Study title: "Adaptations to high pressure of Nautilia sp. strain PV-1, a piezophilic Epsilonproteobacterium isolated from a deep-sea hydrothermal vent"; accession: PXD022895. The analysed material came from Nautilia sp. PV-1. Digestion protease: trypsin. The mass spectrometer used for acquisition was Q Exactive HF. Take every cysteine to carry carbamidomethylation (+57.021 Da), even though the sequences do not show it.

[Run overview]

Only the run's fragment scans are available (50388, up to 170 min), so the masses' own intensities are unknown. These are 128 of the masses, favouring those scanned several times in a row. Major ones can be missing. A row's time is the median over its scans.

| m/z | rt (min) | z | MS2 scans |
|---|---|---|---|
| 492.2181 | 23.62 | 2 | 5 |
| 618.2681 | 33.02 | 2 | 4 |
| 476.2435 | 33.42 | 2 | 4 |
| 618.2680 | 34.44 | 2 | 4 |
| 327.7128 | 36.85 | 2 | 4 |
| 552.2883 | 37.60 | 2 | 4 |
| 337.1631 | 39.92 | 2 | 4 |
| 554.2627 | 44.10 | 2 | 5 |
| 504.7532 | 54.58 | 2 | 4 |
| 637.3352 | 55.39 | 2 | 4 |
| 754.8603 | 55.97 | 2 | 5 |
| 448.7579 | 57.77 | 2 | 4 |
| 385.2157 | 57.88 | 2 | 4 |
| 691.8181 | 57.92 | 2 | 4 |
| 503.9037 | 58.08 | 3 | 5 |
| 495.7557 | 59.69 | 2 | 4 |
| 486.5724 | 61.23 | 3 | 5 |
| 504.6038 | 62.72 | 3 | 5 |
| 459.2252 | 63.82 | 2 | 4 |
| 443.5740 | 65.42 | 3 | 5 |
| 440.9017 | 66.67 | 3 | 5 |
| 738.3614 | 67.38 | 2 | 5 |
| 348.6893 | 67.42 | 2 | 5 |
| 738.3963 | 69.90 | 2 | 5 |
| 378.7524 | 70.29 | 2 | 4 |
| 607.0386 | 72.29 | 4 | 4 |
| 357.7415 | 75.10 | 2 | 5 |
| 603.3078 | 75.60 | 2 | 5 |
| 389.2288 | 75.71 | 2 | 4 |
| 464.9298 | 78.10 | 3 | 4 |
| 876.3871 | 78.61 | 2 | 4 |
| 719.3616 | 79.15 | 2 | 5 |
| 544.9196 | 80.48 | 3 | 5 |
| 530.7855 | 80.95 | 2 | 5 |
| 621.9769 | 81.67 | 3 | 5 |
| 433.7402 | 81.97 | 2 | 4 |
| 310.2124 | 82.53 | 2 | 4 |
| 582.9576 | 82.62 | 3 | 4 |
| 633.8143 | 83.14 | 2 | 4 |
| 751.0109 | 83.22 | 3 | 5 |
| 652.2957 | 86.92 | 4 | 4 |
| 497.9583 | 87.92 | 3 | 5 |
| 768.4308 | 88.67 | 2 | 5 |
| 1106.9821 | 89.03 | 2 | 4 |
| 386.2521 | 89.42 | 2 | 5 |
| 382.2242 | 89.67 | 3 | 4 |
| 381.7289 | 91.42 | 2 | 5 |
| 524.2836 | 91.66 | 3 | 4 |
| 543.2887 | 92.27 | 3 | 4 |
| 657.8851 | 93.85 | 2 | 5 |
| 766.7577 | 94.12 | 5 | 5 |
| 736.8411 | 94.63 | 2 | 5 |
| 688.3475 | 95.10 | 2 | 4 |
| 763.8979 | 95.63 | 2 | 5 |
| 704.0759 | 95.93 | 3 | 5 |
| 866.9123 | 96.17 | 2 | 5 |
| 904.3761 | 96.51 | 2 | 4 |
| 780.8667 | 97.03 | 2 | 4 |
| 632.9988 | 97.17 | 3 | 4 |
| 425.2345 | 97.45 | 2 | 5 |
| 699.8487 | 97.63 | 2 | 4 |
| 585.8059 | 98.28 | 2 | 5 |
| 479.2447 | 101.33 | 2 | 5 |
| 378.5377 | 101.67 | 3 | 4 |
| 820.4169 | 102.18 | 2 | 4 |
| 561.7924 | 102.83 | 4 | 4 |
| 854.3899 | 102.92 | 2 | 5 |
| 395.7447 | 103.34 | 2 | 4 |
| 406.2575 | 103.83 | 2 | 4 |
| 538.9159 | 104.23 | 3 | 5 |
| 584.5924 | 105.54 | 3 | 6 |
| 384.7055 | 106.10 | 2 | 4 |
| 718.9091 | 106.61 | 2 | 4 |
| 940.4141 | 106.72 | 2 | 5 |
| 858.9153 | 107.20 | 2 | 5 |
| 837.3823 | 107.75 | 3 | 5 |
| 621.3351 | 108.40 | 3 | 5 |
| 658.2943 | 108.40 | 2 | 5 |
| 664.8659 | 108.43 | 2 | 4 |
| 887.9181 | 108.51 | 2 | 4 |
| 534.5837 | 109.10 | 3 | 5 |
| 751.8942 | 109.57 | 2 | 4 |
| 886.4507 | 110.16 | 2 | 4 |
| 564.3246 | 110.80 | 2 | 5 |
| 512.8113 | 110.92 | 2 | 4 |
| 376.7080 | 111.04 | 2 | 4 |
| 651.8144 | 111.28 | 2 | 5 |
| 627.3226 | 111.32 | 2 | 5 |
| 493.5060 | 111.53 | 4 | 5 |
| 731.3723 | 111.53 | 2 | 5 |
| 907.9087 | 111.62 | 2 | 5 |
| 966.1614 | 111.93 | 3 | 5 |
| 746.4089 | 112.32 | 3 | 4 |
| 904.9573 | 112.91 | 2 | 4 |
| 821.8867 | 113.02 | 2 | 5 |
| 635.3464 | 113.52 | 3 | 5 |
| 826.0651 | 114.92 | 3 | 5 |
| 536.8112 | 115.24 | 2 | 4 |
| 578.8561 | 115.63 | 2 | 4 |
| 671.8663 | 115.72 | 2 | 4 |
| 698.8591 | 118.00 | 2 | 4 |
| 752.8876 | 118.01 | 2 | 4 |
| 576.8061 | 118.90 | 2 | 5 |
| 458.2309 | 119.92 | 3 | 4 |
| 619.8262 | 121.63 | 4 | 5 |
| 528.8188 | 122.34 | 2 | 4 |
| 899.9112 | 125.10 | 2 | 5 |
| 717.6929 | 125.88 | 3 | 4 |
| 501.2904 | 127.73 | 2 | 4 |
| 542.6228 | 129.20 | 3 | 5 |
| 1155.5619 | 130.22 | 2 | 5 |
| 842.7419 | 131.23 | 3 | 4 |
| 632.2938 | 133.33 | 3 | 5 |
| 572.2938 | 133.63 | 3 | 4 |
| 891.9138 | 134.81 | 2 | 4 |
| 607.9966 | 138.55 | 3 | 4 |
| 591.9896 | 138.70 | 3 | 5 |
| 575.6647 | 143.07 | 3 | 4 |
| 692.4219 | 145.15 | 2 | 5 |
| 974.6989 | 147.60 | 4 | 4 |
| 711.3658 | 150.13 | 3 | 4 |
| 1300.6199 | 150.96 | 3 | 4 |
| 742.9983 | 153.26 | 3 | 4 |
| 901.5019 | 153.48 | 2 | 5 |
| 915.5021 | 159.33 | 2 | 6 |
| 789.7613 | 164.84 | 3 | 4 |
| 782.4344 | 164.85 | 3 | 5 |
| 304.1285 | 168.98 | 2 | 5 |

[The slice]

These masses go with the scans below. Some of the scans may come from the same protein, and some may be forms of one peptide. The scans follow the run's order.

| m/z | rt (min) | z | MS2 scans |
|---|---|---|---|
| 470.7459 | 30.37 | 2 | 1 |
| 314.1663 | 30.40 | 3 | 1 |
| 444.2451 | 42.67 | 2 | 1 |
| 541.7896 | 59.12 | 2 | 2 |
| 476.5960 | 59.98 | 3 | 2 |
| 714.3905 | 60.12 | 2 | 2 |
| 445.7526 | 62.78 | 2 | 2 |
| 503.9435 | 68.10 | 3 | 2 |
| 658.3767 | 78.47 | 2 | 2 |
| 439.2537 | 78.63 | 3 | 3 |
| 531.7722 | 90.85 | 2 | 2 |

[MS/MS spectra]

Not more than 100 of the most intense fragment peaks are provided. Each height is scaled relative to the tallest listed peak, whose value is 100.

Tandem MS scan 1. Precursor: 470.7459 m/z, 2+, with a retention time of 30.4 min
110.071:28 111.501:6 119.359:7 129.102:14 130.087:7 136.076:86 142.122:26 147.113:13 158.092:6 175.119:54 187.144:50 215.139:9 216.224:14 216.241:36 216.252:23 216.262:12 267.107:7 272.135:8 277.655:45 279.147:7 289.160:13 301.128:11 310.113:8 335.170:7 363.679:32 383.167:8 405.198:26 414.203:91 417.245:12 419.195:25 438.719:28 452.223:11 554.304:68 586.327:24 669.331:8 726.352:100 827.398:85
Top hit: LTGDHLER
Match confidence: 99%
Alternatives: none found
Fragment matches: y6 = 726.352 | y7++ = 414.203 | y7 = 827.398 | y4 = 554.304 | y1 = 175.119 | a2 = 187.144 | y4++ = 277.655 | y6++ = 363.679 | imm(H) = 110.071 | y7-H2O++ = 405.198 | y3 = 417.245 | b2 = 215.139 | internal GDH = 310.113 | y5 = 669.331 | y5++ = 335.170 | y1-NH3 = 158.092

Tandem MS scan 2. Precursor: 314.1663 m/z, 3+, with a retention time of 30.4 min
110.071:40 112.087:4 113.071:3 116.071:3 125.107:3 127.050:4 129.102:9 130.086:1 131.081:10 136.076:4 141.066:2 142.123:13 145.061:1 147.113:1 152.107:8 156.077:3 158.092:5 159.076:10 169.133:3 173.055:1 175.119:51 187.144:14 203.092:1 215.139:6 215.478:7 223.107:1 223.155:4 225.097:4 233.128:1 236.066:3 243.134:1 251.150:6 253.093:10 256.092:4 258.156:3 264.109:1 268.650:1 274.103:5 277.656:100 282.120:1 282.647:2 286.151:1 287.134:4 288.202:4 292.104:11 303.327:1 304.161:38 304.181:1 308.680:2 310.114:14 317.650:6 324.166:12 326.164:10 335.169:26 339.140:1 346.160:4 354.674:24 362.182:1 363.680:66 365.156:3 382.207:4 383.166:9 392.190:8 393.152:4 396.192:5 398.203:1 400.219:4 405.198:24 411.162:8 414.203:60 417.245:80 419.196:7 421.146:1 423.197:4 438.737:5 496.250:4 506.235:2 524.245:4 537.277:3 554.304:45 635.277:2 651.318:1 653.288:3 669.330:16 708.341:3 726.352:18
Same neutral mass as scan 1, at another charge and at about the same time. Shared peaks include that scan's y3, y4, y4++, y5, y5++, y6, y6++ and y7++.
Top hit: LTGDHLER
Match confidence: 99%
Alternatives: none found
Fragment matches: y4++ = 277.656 | y3 = 417.245 | y6++ = 363.680 | y7++ = 414.203 | y1 = 175.119 | y4 = 554.304 | imm(H) = 110.071 | y2 = 304.161 | y5++ = 335.169 | y7-H2O++ = 405.198 | y6-H2O++ = 354.674 | y6 = 726.352 | y5 = 669.330 | a2 = 187.144 | internal GDH = 310.114 | internal TG = 159.076 | internal DH = 253.093 | y5-H2O++ = 326.164 | internal TG-CO = 131.081 | internal TGDH = 411.162 | b2 = 215.139 | internal HL = 251.150 | y1-NH3 = 158.092 | internal TGD = 274.103 | internal HL-CO = 223.155 | b5 = 524.245 | a5 = 496.250 | internal TGD-H2O = 256.092 | y2-NH3 = 287.134 | imm(R-NH3) = 112.087 | y3-NH3 = 400.219 | internal DH-CO = 225.097 | internal GDHL = 423.197 | y6-H2O = 708.341 | y4-NH3 = 537.277 | internal TG-H2O = 141.066 | b5-H2O = 506.235 | y5-H2O = 651.318 | internal LE = 243.134 | internal GD-CO = 145.061 | y4-H2O++ = 268.650 | y2-H2O = 286.151 | internal GD = 173.055

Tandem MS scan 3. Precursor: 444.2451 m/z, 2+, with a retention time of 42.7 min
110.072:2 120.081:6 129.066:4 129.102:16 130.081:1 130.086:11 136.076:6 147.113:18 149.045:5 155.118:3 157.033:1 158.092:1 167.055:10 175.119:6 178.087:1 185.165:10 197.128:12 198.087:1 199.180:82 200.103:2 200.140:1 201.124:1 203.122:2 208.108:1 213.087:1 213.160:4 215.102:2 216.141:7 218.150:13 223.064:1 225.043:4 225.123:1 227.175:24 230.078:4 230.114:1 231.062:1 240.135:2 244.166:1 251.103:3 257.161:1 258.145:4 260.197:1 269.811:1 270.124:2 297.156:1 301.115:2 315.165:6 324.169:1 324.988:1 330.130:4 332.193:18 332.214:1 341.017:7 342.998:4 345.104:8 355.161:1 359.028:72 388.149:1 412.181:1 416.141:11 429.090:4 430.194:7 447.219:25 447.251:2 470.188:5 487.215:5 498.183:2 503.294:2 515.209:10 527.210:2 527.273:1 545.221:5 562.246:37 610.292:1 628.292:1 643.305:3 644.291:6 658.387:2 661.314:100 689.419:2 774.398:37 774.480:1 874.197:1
Top hit: ILVDDNAK
Match confidence: 99%
Alternatives: none found
Fragment matches: y6 = 661.314 | a2 = 199.180 | y7 = 774.398 | y5 = 562.246 | y4 = 447.219 | b2 = 227.175 | y3 = 332.193 | y1 = 147.113 | y1-H2O = 129.102 | y2 = 218.150 | y1-NH3 = 130.086 | internal DDNA = 416.141 | internal LV-CO = 185.165 | internal DDN = 345.104 | y4-NH3 = 430.194 | y3-NH3 = 315.165 | y6-NH3 = 644.291 | y5-NH3 = 545.221 | internal LV = 213.160 | internal DN = 230.078 | internal VDD = 330.130 | y6-H2O = 643.305 | internal VD = 215.102 | internal DNA = 301.115 | y2-NH3 = 201.124 | y2-H2O = 200.140 | internal DD = 231.062

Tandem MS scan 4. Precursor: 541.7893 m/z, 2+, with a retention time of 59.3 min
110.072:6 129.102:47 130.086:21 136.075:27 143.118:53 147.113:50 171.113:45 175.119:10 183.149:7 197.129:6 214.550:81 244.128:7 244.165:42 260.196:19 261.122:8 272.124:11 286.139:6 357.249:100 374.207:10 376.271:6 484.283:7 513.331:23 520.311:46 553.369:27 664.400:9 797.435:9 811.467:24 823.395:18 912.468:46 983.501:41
Top hit: VADN[+0.9840]EPVPLK
Match confidence: 99%
Alternatives: none found
Fragment matches: y3 = 357.249 | a2 = 143.118 | y1 = 147.113 | y1-H2O = 129.102 | y8 = 912.468 | b2 = 171.113 | y9 = 983.501 | y5 = 553.369 | y1-NH3 = 130.086 | y2 = 260.196 | y7 = 797.435 | y6-H2O = 664.400 | b3 = 286.139 | internal PV = 197.129

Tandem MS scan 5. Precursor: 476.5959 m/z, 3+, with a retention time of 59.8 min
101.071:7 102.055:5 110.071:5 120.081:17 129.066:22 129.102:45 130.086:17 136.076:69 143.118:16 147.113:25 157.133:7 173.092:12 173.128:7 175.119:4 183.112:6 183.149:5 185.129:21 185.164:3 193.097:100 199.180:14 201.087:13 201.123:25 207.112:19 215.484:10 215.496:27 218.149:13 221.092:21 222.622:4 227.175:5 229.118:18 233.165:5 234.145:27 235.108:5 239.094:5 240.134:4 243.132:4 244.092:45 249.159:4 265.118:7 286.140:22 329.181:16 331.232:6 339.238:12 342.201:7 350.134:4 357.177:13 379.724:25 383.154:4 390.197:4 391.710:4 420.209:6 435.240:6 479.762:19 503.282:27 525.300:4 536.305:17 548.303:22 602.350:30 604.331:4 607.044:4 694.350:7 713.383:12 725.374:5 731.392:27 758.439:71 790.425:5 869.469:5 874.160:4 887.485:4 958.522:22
Top hit: AGDLIAEPIKGESK
Match confidence: 99%
Alternatives: none found
Fragment matches: y7 = 758.439 | y1-H2O = 129.102 | b3 = 244.092 | y2 = 234.145 | y1 = 147.113 | y7++ = 379.724 | b2 = 129.066 | internal GDL = 286.140 | y5 = 548.303 | y9 = 958.522 | y9++ = 479.762 | y10++ = 536.305 | y1-NH3 = 130.086 | a4 = 329.181 | b4 = 357.177 | internal PIK = 339.238 | y3-H2O++ = 173.092 | internal DLI = 342.201 | a2 = 101.071 | y8-H2O++ = 435.240 | y4 = 420.209 | imm(E) = 102.055 | y8-H2O = 869.469 | internal PIKGE = 525.300 | y8 = 887.485

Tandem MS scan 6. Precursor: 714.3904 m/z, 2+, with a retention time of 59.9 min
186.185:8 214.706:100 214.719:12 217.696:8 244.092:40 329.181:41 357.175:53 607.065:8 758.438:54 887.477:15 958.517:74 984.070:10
The same neutral mass as scan 5, at another charge and at about the same time. The peaks in common include that scan's b3, b4, y7, y8 and y9.
Top hit: AGDLIAEPIKGESK
Match confidence: 90%
Alternatives: none found
Fragment matches: y9 = 958.517 | y7 = 758.438 | b4 = 357.175 | a4 = 329.181 | b3 = 244.092 | y8 = 887.477

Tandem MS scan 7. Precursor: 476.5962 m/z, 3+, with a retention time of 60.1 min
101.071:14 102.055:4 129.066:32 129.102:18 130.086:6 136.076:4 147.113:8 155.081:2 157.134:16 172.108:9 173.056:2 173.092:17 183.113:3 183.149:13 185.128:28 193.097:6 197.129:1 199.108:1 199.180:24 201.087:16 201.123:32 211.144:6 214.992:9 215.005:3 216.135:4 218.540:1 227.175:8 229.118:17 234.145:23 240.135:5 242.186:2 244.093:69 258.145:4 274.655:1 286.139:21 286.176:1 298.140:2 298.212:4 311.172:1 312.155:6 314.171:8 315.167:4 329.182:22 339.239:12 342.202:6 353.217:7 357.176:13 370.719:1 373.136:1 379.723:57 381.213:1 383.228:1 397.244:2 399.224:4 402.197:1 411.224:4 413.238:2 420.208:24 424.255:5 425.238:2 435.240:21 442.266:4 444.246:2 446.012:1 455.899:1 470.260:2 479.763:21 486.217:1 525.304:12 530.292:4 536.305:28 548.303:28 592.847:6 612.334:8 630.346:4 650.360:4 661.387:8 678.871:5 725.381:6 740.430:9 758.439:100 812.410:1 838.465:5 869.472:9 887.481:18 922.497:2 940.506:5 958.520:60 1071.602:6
The same neutral mass as scan 6, in a different charge state and at about the same time. Shared peaks include scan 6's b3, b4, y7, y8 and y9.
Top hit: AGDLIAEPIKGESK
Match confidence: 99%
Alternatives: none found
Fragment matches: y7 = 758.439 | b3 = 244.093 | y9 = 958.520 | y7++ = 379.723 | b2 = 129.066 | internal DL-CO = 201.123 | internal IA = 185.128 | y5 = 548.303 | y10++ = 536.305 | y4 = 420.208 | internal LI-CO = 199.180 | y2 = 234.145 | a4 = 329.182 | y8-H2O++ = 435.240 | internal GDL = 286.139 | y9++ = 479.763 | y8 = 887.481 | y1-H2O = 129.102 | internal DL = 229.118 | y3-H2O++ = 173.092 | internal AE = 201.087 | internal IA-CO = 157.134 | a2 = 101.071 | b4 = 357.176 | internal PI-CO = 183.149 | internal PIKGE = 525.304 | internal PIK = 339.239 | y7-H2O = 740.430 | y8-H2O = 869.472 | y6 = 661.387 | internal LI = 227.175 | internal PIKGES = 612.334 | internal IAE = 314.171 | y1 = 147.113 | internal PI = 211.144 | y11++ = 592.847 | y10 = 1071.602 | internal DLI = 342.202 | y1-NH3 = 130.086 | y13++ = 678.871 | y9-H2O = 940.506 | imm(E) = 102.055 | internal KGE = 315.167 | internal LIA = 298.212 | y5-H2O = 530.292 | internal IAEP = 411.224 | y12++ = 650.360 | y2-H2O = 216.135 | a5 = 442.266 | internal GDLI = 399.224 | internal AEP = 298.140 | b5 = 470.260 | y8++ = 444.246 | internal DLIA = 413.238 | internal GD = 173.056 | internal IK = 242.186 | y7-H2O++ = 370.719 | y4-H2O = 402.197 | y5++ = 274.655

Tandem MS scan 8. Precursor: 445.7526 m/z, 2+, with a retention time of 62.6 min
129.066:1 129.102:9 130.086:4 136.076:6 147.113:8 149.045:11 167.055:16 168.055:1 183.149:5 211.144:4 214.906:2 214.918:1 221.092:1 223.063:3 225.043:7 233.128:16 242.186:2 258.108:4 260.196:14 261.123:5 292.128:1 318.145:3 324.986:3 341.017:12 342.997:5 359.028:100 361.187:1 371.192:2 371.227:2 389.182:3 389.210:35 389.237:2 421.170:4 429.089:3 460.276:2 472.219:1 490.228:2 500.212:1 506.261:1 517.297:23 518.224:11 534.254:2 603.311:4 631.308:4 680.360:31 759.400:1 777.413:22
Top hit: IPYGAELK
Match confidence: 99%
Alternatives: none found
Fragment matches: y7++ = 389.210 | y6 = 680.360 | y5 = 517.297 | y7 = 777.413 | internal PY-CO = 233.128 | y2 = 260.196 | internal PYGAE = 518.224 | y1-H2O = 129.102 | y1 = 147.113 | imm(Y) = 136.076 | a2 = 183.149 | internal PY = 261.123 | a6 = 603.311 | internal GAE = 258.108 | y1-NH3 = 130.086 | b6 = 631.308 | b2 = 211.144 | internal YGAE = 421.170 | internal PYGA = 389.182 | internal PYG = 318.145 | internal GAEL = 371.192 | y3 = 389.237 | y3-H2O = 371.227 | y2-H2O = 242.186 | y4 = 460.276 | internal YGA = 292.128 | internal YG = 221.092 | y7-H2O = 759.400 | internal GA = 129.066

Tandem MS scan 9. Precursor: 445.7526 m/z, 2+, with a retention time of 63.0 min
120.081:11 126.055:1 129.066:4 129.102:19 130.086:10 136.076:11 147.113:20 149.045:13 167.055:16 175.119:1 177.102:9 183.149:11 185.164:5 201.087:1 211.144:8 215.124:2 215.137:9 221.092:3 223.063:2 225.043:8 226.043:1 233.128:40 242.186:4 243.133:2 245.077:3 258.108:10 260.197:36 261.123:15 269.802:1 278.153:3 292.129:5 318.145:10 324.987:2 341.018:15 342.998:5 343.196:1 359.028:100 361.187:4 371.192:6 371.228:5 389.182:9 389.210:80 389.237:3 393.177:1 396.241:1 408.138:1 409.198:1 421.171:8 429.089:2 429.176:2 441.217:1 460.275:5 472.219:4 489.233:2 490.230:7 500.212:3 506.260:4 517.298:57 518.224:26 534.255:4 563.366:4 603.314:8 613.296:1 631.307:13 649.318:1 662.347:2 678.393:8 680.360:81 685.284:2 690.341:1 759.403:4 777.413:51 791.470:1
The same precursor as scan 8 and at about the same time. Recurring here: scan 8's y1, y2, y3, y4, y5, y6, y7 and y7++.
Top hit: IPYGAELK
Match confidence: 99%
Alternatives: none found
Fragment matches: y6 = 680.360 | y7++ = 389.210 | y5 = 517.298 | y7 = 777.413 | internal PY-CO = 233.128 | y2 = 260.197 | internal PYGAE = 518.224 | y1 = 147.113 | y1-H2O = 129.102 | internal PY = 261.123 | b6 = 631.307 | imm(Y) = 136.076 | a2 = 183.149 | y1-NH3 = 130.086 | internal GAE = 258.108 | internal PYG = 318.145 | internal PYGA = 389.182 | internal EL-CO = 215.137 | internal YGAE = 421.171 | b2 = 211.144 | a6 = 603.314 | internal GAEL = 371.192 | y3-H2O = 371.228 | internal YGA = 292.129 | y4 = 460.275 | internal GA = 129.066 | y7-H2O = 759.403 | y2-H2O = 242.186 | internal YG = 221.092 | y3 = 389.237 | internal EL = 243.133 | y6-H2O = 662.347 | internal AE = 201.087 | b6-H2O = 613.296

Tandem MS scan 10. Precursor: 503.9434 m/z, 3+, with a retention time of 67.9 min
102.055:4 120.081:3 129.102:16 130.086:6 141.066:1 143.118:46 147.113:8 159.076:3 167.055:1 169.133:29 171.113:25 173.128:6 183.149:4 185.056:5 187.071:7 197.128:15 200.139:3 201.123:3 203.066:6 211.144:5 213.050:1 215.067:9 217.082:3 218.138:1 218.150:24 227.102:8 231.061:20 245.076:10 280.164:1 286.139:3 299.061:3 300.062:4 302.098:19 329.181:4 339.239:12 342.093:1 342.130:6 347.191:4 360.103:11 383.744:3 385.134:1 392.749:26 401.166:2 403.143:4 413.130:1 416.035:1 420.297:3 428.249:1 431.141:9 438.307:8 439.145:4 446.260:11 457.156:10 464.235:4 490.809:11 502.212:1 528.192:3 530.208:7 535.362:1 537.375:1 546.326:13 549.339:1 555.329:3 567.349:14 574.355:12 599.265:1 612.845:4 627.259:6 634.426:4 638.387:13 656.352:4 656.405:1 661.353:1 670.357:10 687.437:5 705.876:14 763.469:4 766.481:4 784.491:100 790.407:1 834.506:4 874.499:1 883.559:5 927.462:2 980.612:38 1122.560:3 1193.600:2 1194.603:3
Compared with scan 4, the neutral mass is about 427.24 Da heavier. Recurring here: that scan's b2, b3 and y1. Shifted by that mass: that scan's y2 to 687.437 (y6 here), y3 to 784.491 (y7 here), y5 to 980.612 (y9 here).
Top hit: VADN[+0.9840]EPVPLKVEAK
Match confidence: 99%
Alternatives: none found
Fragment matches: y7 = 784.491 | a2 = 143.118 | y9 = 980.612 | internal PV-CO = 169.133 | y7++ = 392.749 | b2 = 171.113 | y2 = 218.150 | internal DN[+0.9840] = 231.061 | internal ADN[+0.9840] = 302.098 | y1-H2O = 129.102 | internal PV = 197.128 | internal PLKVE = 567.349 | y13++ = 705.876 | y10-H2O++ = 546.326 | internal PLKVEA = 638.387 | internal PLK = 339.239 | y5 = 574.355 | y4 = 446.260 | y9++ = 490.809 | internal DN[+0.9840]E = 360.103 | internal N[+0.9840]E = 245.076 | internal DN[+0.9840]EP = 457.156 | y12++ = 670.357 | internal ADN[+0.9840]E = 431.141 | internal EP = 227.102 | internal VPLK = 438.307 | y1 = 147.113 | internal AD = 187.071 | b5 = 530.208 | internal DN[+0.9840]-CO = 203.066 | internal N[+0.9840]EP = 342.130 | b6 = 627.259 | y1-NH3 = 130.086 | y6 = 687.437 | y8 = 883.559 | internal PL = 211.144 | imm(E) = 102.055 | internal PVPLKV = 634.426 | internal PL-CO = 183.149 | y7-H2O = 766.481 | y3 = 347.191 | y3-H2O = 329.181 | y11++ = 612.845 | b3 = 286.139 | internal N[+0.9840]E-CO = 217.082 | y10++ = 555.329 | y2-H2O = 200.139 | internal AD-CO = 159.076 | y2-NH3 = 201.123 | y7-H2O++ = 383.744 | b4 = 401.166 | a5 = 502.212 | y12-H2O++ = 661.353 | internal PVPLK = 535.362 | internal DN[+0.9840]E-H2O = 342.093 | y4-H2O = 428.249 | a6 = 599.265

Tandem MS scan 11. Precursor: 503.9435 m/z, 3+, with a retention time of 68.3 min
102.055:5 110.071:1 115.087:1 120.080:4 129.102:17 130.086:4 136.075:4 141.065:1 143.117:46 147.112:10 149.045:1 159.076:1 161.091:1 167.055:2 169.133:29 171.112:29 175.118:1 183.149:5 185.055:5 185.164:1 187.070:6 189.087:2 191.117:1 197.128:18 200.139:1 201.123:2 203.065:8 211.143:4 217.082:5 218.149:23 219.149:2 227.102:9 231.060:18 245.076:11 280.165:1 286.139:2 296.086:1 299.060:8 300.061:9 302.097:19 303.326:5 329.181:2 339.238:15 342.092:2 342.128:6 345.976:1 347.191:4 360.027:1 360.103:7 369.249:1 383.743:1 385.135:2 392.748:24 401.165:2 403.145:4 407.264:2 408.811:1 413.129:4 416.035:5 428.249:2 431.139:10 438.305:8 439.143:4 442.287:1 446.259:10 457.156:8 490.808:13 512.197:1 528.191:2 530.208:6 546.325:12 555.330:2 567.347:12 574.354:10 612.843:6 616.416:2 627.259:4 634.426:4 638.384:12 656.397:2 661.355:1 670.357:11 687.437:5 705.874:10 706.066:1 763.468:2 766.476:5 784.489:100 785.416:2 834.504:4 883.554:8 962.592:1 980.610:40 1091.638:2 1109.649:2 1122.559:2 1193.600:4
The same precursor as scan 10 and at about the same time. Recurring here: that scan's y7++, y8, y9, y9++, y10++, y11++, y12++ and y13++.
Top hit: VADN[+0.9840]EPVPLKVEAK
Match confidence: 99%
Alternatives: none found
Fragment matches: y7 = 784.489 | a2 = 143.117 | y9 = 980.610 | b2 = 171.112 | internal PV-CO = 169.133 | y7++ = 392.748 | y2 = 218.149 | internal ADN[+0.9840] = 302.097 | internal DN[+0.9840] = 231.060 | internal PV = 197.128 | y1-H2O = 129.102 | internal PLK = 339.238 | y9++ = 490.808 | y10-H2O++ = 546.325 | internal PLKVEA = 638.384 | internal PLKVE = 567.347 | internal N[+0.9840]E = 245.076 | y12++ = 670.357 | y4 = 446.259 | y1 = 147.112 | y13++ = 705.874 | y5 = 574.354 | internal ADN[+0.9840]E = 431.139 | internal EP = 227.102 | y8 = 883.554 | internal DN[+0.9840]EP = 457.156 | internal VPLK = 438.305 | internal DN[+0.9840]-CO = 203.065 | internal DN[+0.9840]E = 360.103 | internal AD = 187.070 | internal N[+0.9840]EP = 342.128 | b5 = 530.208 | y11++ = 612.843 | internal PL-CO = 183.149 | internal N[+0.9840]E-CO = 217.082 | y7-H2O = 766.476 | y6 = 687.437 | imm(E) = 102.055 | internal PVPLKV = 634.426 | y1-NH3 = 130.086 | y3 = 347.191 | b6 = 627.259 | internal PL = 211.143 | b3 = 286.139 | y4-H2O = 428.249 | y3-H2O = 329.181 | internal DN[+0.9840]E-H2O = 342.092 | b4 = 401.165 | y10++ = 555.330 | internal PVPL = 407.264 | y10-H2O = 1091.638 | y2-NH3 = 201.123 | y10 = 1109.649 | y9-H2O = 962.592 | y2-H2O = 200.139 | y12-H2O++ = 661.355 | b5-H2O = 512.197 | y7-H2O++ = 383.743 | y8++ = 442.287 | internal AD-CO = 159.076

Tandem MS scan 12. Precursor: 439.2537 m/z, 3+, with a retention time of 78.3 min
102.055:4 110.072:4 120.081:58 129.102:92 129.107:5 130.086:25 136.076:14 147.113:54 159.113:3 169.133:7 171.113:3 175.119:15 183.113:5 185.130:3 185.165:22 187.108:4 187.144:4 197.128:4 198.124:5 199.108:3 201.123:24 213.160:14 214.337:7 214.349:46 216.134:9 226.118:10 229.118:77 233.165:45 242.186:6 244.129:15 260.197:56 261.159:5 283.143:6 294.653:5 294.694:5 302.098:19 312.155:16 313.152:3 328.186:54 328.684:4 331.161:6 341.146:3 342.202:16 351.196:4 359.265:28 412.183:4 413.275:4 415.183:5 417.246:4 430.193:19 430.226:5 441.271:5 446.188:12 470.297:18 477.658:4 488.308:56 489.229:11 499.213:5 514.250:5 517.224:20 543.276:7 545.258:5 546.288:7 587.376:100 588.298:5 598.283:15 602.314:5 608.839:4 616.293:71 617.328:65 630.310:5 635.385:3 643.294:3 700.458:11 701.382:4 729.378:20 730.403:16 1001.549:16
Top hit: VSKDDAIVEVIK
Match confidence: 99%
Alternatives: none found
Fragment matches: y5 = 587.376 | y1-H2O = 129.102 | b6 = 616.293 | y4 = 488.308 | y2 = 260.197 | internal VEV = 328.186 | y1 = 147.113 | y3 = 359.265 | y1-NH3 = 130.086 | b7 = 729.378 | internal DDA = 302.098 | internal KDDA = 430.193 | y4-H2O = 470.297 | y9 = 1001.549 | internal IVE = 342.202 | b6-H2O = 598.283 | internal SKDD = 446.188 | y6 = 700.458 | y2-H2O = 242.186 | internal SKD = 331.161 | internal DDAI = 415.183 | b5 = 545.258 | b4 = 430.226 | internal IVEV = 441.271 | a6 = 588.298 | a7 = 701.382 | imm(E) = 102.055 | y11++ = 608.839 | b2 = 187.108 | internal SKD-H2O = 313.152 | a2 = 159.113

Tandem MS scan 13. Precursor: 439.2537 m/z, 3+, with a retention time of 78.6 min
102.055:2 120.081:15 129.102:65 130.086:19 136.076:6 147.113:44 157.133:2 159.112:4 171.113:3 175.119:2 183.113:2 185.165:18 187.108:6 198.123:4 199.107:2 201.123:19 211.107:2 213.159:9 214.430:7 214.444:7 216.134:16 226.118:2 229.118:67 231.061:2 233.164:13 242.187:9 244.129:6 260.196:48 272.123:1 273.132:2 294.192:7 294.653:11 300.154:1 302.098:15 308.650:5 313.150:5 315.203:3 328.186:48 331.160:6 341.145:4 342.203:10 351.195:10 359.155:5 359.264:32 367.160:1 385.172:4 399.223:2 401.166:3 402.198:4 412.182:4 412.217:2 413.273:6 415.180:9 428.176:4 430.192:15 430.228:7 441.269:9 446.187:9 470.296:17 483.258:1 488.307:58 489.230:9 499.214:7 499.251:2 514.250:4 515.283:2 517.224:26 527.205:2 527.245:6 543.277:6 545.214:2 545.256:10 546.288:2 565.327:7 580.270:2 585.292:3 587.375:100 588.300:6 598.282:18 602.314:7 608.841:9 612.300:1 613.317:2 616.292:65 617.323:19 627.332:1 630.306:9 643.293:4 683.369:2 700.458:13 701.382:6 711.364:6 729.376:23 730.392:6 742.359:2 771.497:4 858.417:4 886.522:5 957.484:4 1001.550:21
The same precursor as scan 12 and at about the same time. The peaks in common include scan 12's y1, y2, y3, y4, y5, y6, y9 and y11++.
Top hit: VSKDDAIVEVIK
Match confidence: 99%
Alternatives: none found
Fragment matches: y5 = 587.375 | internal VE = 229.118 | y1-H2O = 129.102 | b6 = 616.292 | y4 = 488.307 | y2 = 260.196 | internal VEV = 328.186 | y1 = 147.113 | y3 = 359.264 | b7 = 729.376 | y9 = 1001.550 | internal VE-CO = 201.123 | y1-NH3 = 130.086 | b6-H2O = 598.282 | internal IV-CO = 185.165 | y4-H2O = 470.296 | internal SK = 216.134 | internal KDDA = 430.192 | internal DDA = 302.098 | y6 = 700.458 | b5 = 545.256 | internal IVE = 342.203 | internal SKDD = 446.187 | y11++ = 608.841 | internal IVEV = 441.269 | internal IV = 213.159 | y2-H2O = 242.187 | internal DDAI = 415.180 | b4 = 430.228 | y5++ = 294.192 | y10++ = 565.327 | a6 = 588.300 | a7 = 701.382 | internal SKD = 331.160 | b5-H2O = 527.245 | b7-H2O = 711.364 | internal KD = 244.129 | b2 = 187.108 | internal KDD = 359.155 | internal SKD-H2O = 313.150 | b6++ = 308.650 | y8 = 886.522 | a2 = 159.112 | internal SK-H2O = 198.123 | y7 = 771.497 | b9 = 957.484 | b3 = 315.203 | imm(E) = 102.055 | b5++ = 273.132 | internal VE-H2O = 211.107 | b4-H2O = 412.217 | internal DD = 231.061 | internal DAIV = 399.223 | internal DAI = 300.154

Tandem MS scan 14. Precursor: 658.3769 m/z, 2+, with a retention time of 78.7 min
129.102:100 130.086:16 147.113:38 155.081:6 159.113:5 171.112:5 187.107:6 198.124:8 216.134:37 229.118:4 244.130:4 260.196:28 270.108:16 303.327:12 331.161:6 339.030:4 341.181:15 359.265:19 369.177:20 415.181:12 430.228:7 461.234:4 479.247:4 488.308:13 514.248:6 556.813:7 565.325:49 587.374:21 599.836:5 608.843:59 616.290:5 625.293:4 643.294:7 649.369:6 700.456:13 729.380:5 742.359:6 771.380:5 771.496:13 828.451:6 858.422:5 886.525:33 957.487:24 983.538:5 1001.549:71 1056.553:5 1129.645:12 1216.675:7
The same neutral mass as scan 12, at another charge and at about the same time. The peaks in common include that scan's y1, y2, y3, y4, y5, y6, y9 and y11++.
Top hit: VSKDDAIVEVIK
Match confidence: 99%
Alternatives: none found
Fragment matches: y1-H2O = 129.102 | y9 = 1001.549 | y11++ = 608.843 | y10++ = 565.325 | y1 = 147.113 | internal SK = 216.134 | y8 = 886.525 | y2 = 260.196 | b9 = 957.487 | y5 = 587.374 | y3 = 359.265 | y1-NH3 = 130.086 | y7 = 771.496 | y6 = 700.456 | y4 = 488.308 | internal DDAI = 415.181 | y10 = 1129.645 | internal SK-H2O = 198.124 | b4 = 430.228 | y11 = 1216.675 | y10-NH3++ = 556.813 | internal SKD = 331.161 | precursor-H2O++ = 649.369 | b2 = 187.107 | b8 = 828.451 | b6 = 616.290 | b10 = 1056.553 | a2 = 159.113 | y9-H2O = 983.538 | y11-H2O++ = 599.836 | b7 = 729.380 | internal VE = 229.118 | b9++ = 479.247 | internal KD = 244.130

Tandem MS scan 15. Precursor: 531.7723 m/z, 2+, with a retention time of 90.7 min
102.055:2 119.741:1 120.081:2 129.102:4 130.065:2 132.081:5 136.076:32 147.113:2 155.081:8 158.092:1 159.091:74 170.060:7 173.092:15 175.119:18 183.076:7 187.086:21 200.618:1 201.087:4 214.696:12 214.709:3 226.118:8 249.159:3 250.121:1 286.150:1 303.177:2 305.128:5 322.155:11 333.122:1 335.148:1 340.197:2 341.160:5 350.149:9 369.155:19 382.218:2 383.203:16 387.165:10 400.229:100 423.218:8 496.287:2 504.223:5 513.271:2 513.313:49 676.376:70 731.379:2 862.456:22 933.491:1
Top hit: EAWYIPQR
Match confidence: 99%
Alternatives: none found
Fragment matches: y3 = 400.229 | imm(W) = 159.091 | y5 = 676.376 | y4 = 513.313 | imm(Y) = 136.076 | y6 = 862.456 | b3-H2O = 369.155 | y1 = 175.119 | y3-NH3 = 383.203 | a2 = 173.092 | internal WY-CO = 322.155 | b3 = 387.165 | internal WY = 350.149 | internal PQ = 226.118 | y6-NH3++ = 423.218 | b2-H2O = 183.076 | b2 = 201.087 | y3-H2O = 382.218 | y2 = 303.177 | a1 = 102.055 | y4-NH3 = 496.287 | y7 = 933.491 | y2-NH3 = 286.150 | y1-NH3 = 158.092

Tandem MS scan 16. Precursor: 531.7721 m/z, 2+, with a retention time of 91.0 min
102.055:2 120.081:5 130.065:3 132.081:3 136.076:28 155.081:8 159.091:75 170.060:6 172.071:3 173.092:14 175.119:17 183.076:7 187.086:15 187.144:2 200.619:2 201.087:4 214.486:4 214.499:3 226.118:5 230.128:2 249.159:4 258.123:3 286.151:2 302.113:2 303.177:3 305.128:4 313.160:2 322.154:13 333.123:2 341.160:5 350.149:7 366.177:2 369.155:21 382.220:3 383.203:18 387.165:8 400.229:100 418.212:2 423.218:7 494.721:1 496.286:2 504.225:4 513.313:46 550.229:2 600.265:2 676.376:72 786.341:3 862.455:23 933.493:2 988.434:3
The same precursor as scan 15 and at about the same time. Recurring here: scan 15's b3, y1, y2, y3, y4, y5, y6 and y7.
Top hit: EAWYIPQR
Match confidence: 99%
Alternatives: none found
Fragment matches: y3 = 400.229 | imm(W) = 159.091 | y5 = 676.376 | y4 = 513.313 | imm(Y) = 136.076 | y6 = 862.455 | b3-H2O = 369.155 | y3-NH3 = 383.203 | y1 = 175.119 | a2 = 173.092 | internal WY-CO = 322.154 | b3 = 387.165 | b2-H2O = 183.076 | internal WY = 350.149 | y6-NH3++ = 423.218 | internal PQ = 226.118 | b2 = 201.087 | internal AW = 258.123 | y3-H2O = 382.220 | y2 = 303.177 | a1 = 102.055 | b4 = 550.229 | y2-NH3 = 286.151 | y4-NH3 = 496.286 | y7 = 933.493 | internal AW-CO = 230.128

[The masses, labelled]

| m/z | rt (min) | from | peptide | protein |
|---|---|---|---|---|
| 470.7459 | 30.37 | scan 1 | LTGDHLER | rpoC |
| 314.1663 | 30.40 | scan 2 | LTGDHLER | rpoC |
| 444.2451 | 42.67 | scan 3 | ILVDDNAK | rpoC |
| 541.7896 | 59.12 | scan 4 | VADN[+0.9840]EPVPLK | rpoC |
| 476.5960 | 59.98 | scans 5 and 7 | AGDLIAEPIKGESK | rpoC |
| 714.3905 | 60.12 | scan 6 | AGDLIAEPIKGESK | rpoC |
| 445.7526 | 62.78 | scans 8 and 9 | IPYGAELK | rpoC |
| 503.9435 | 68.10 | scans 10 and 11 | VADN[+0.9840]EPVPLKVEAK | rpoC |
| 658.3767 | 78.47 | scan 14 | VSKDDAIVEVIK | rpoC |
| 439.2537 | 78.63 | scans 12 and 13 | VSKDDAIVEVIK | rpoC |
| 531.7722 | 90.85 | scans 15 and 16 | EAWYIPQR | rpoC |

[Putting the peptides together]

- Scans 1, 2, 3, 4, 5, 6, 7, 8, 9, 10, 11, 12, 13, 14, 15 and 16: 8 peptides of DNA-directed RNA polymerase subunit beta' (rpoC, B9L7J7, Nautilia profundicola). These scans cover residues 1033-1074, 1084-1091, 1133-1140 and 1143-1156 of its 1500 residues.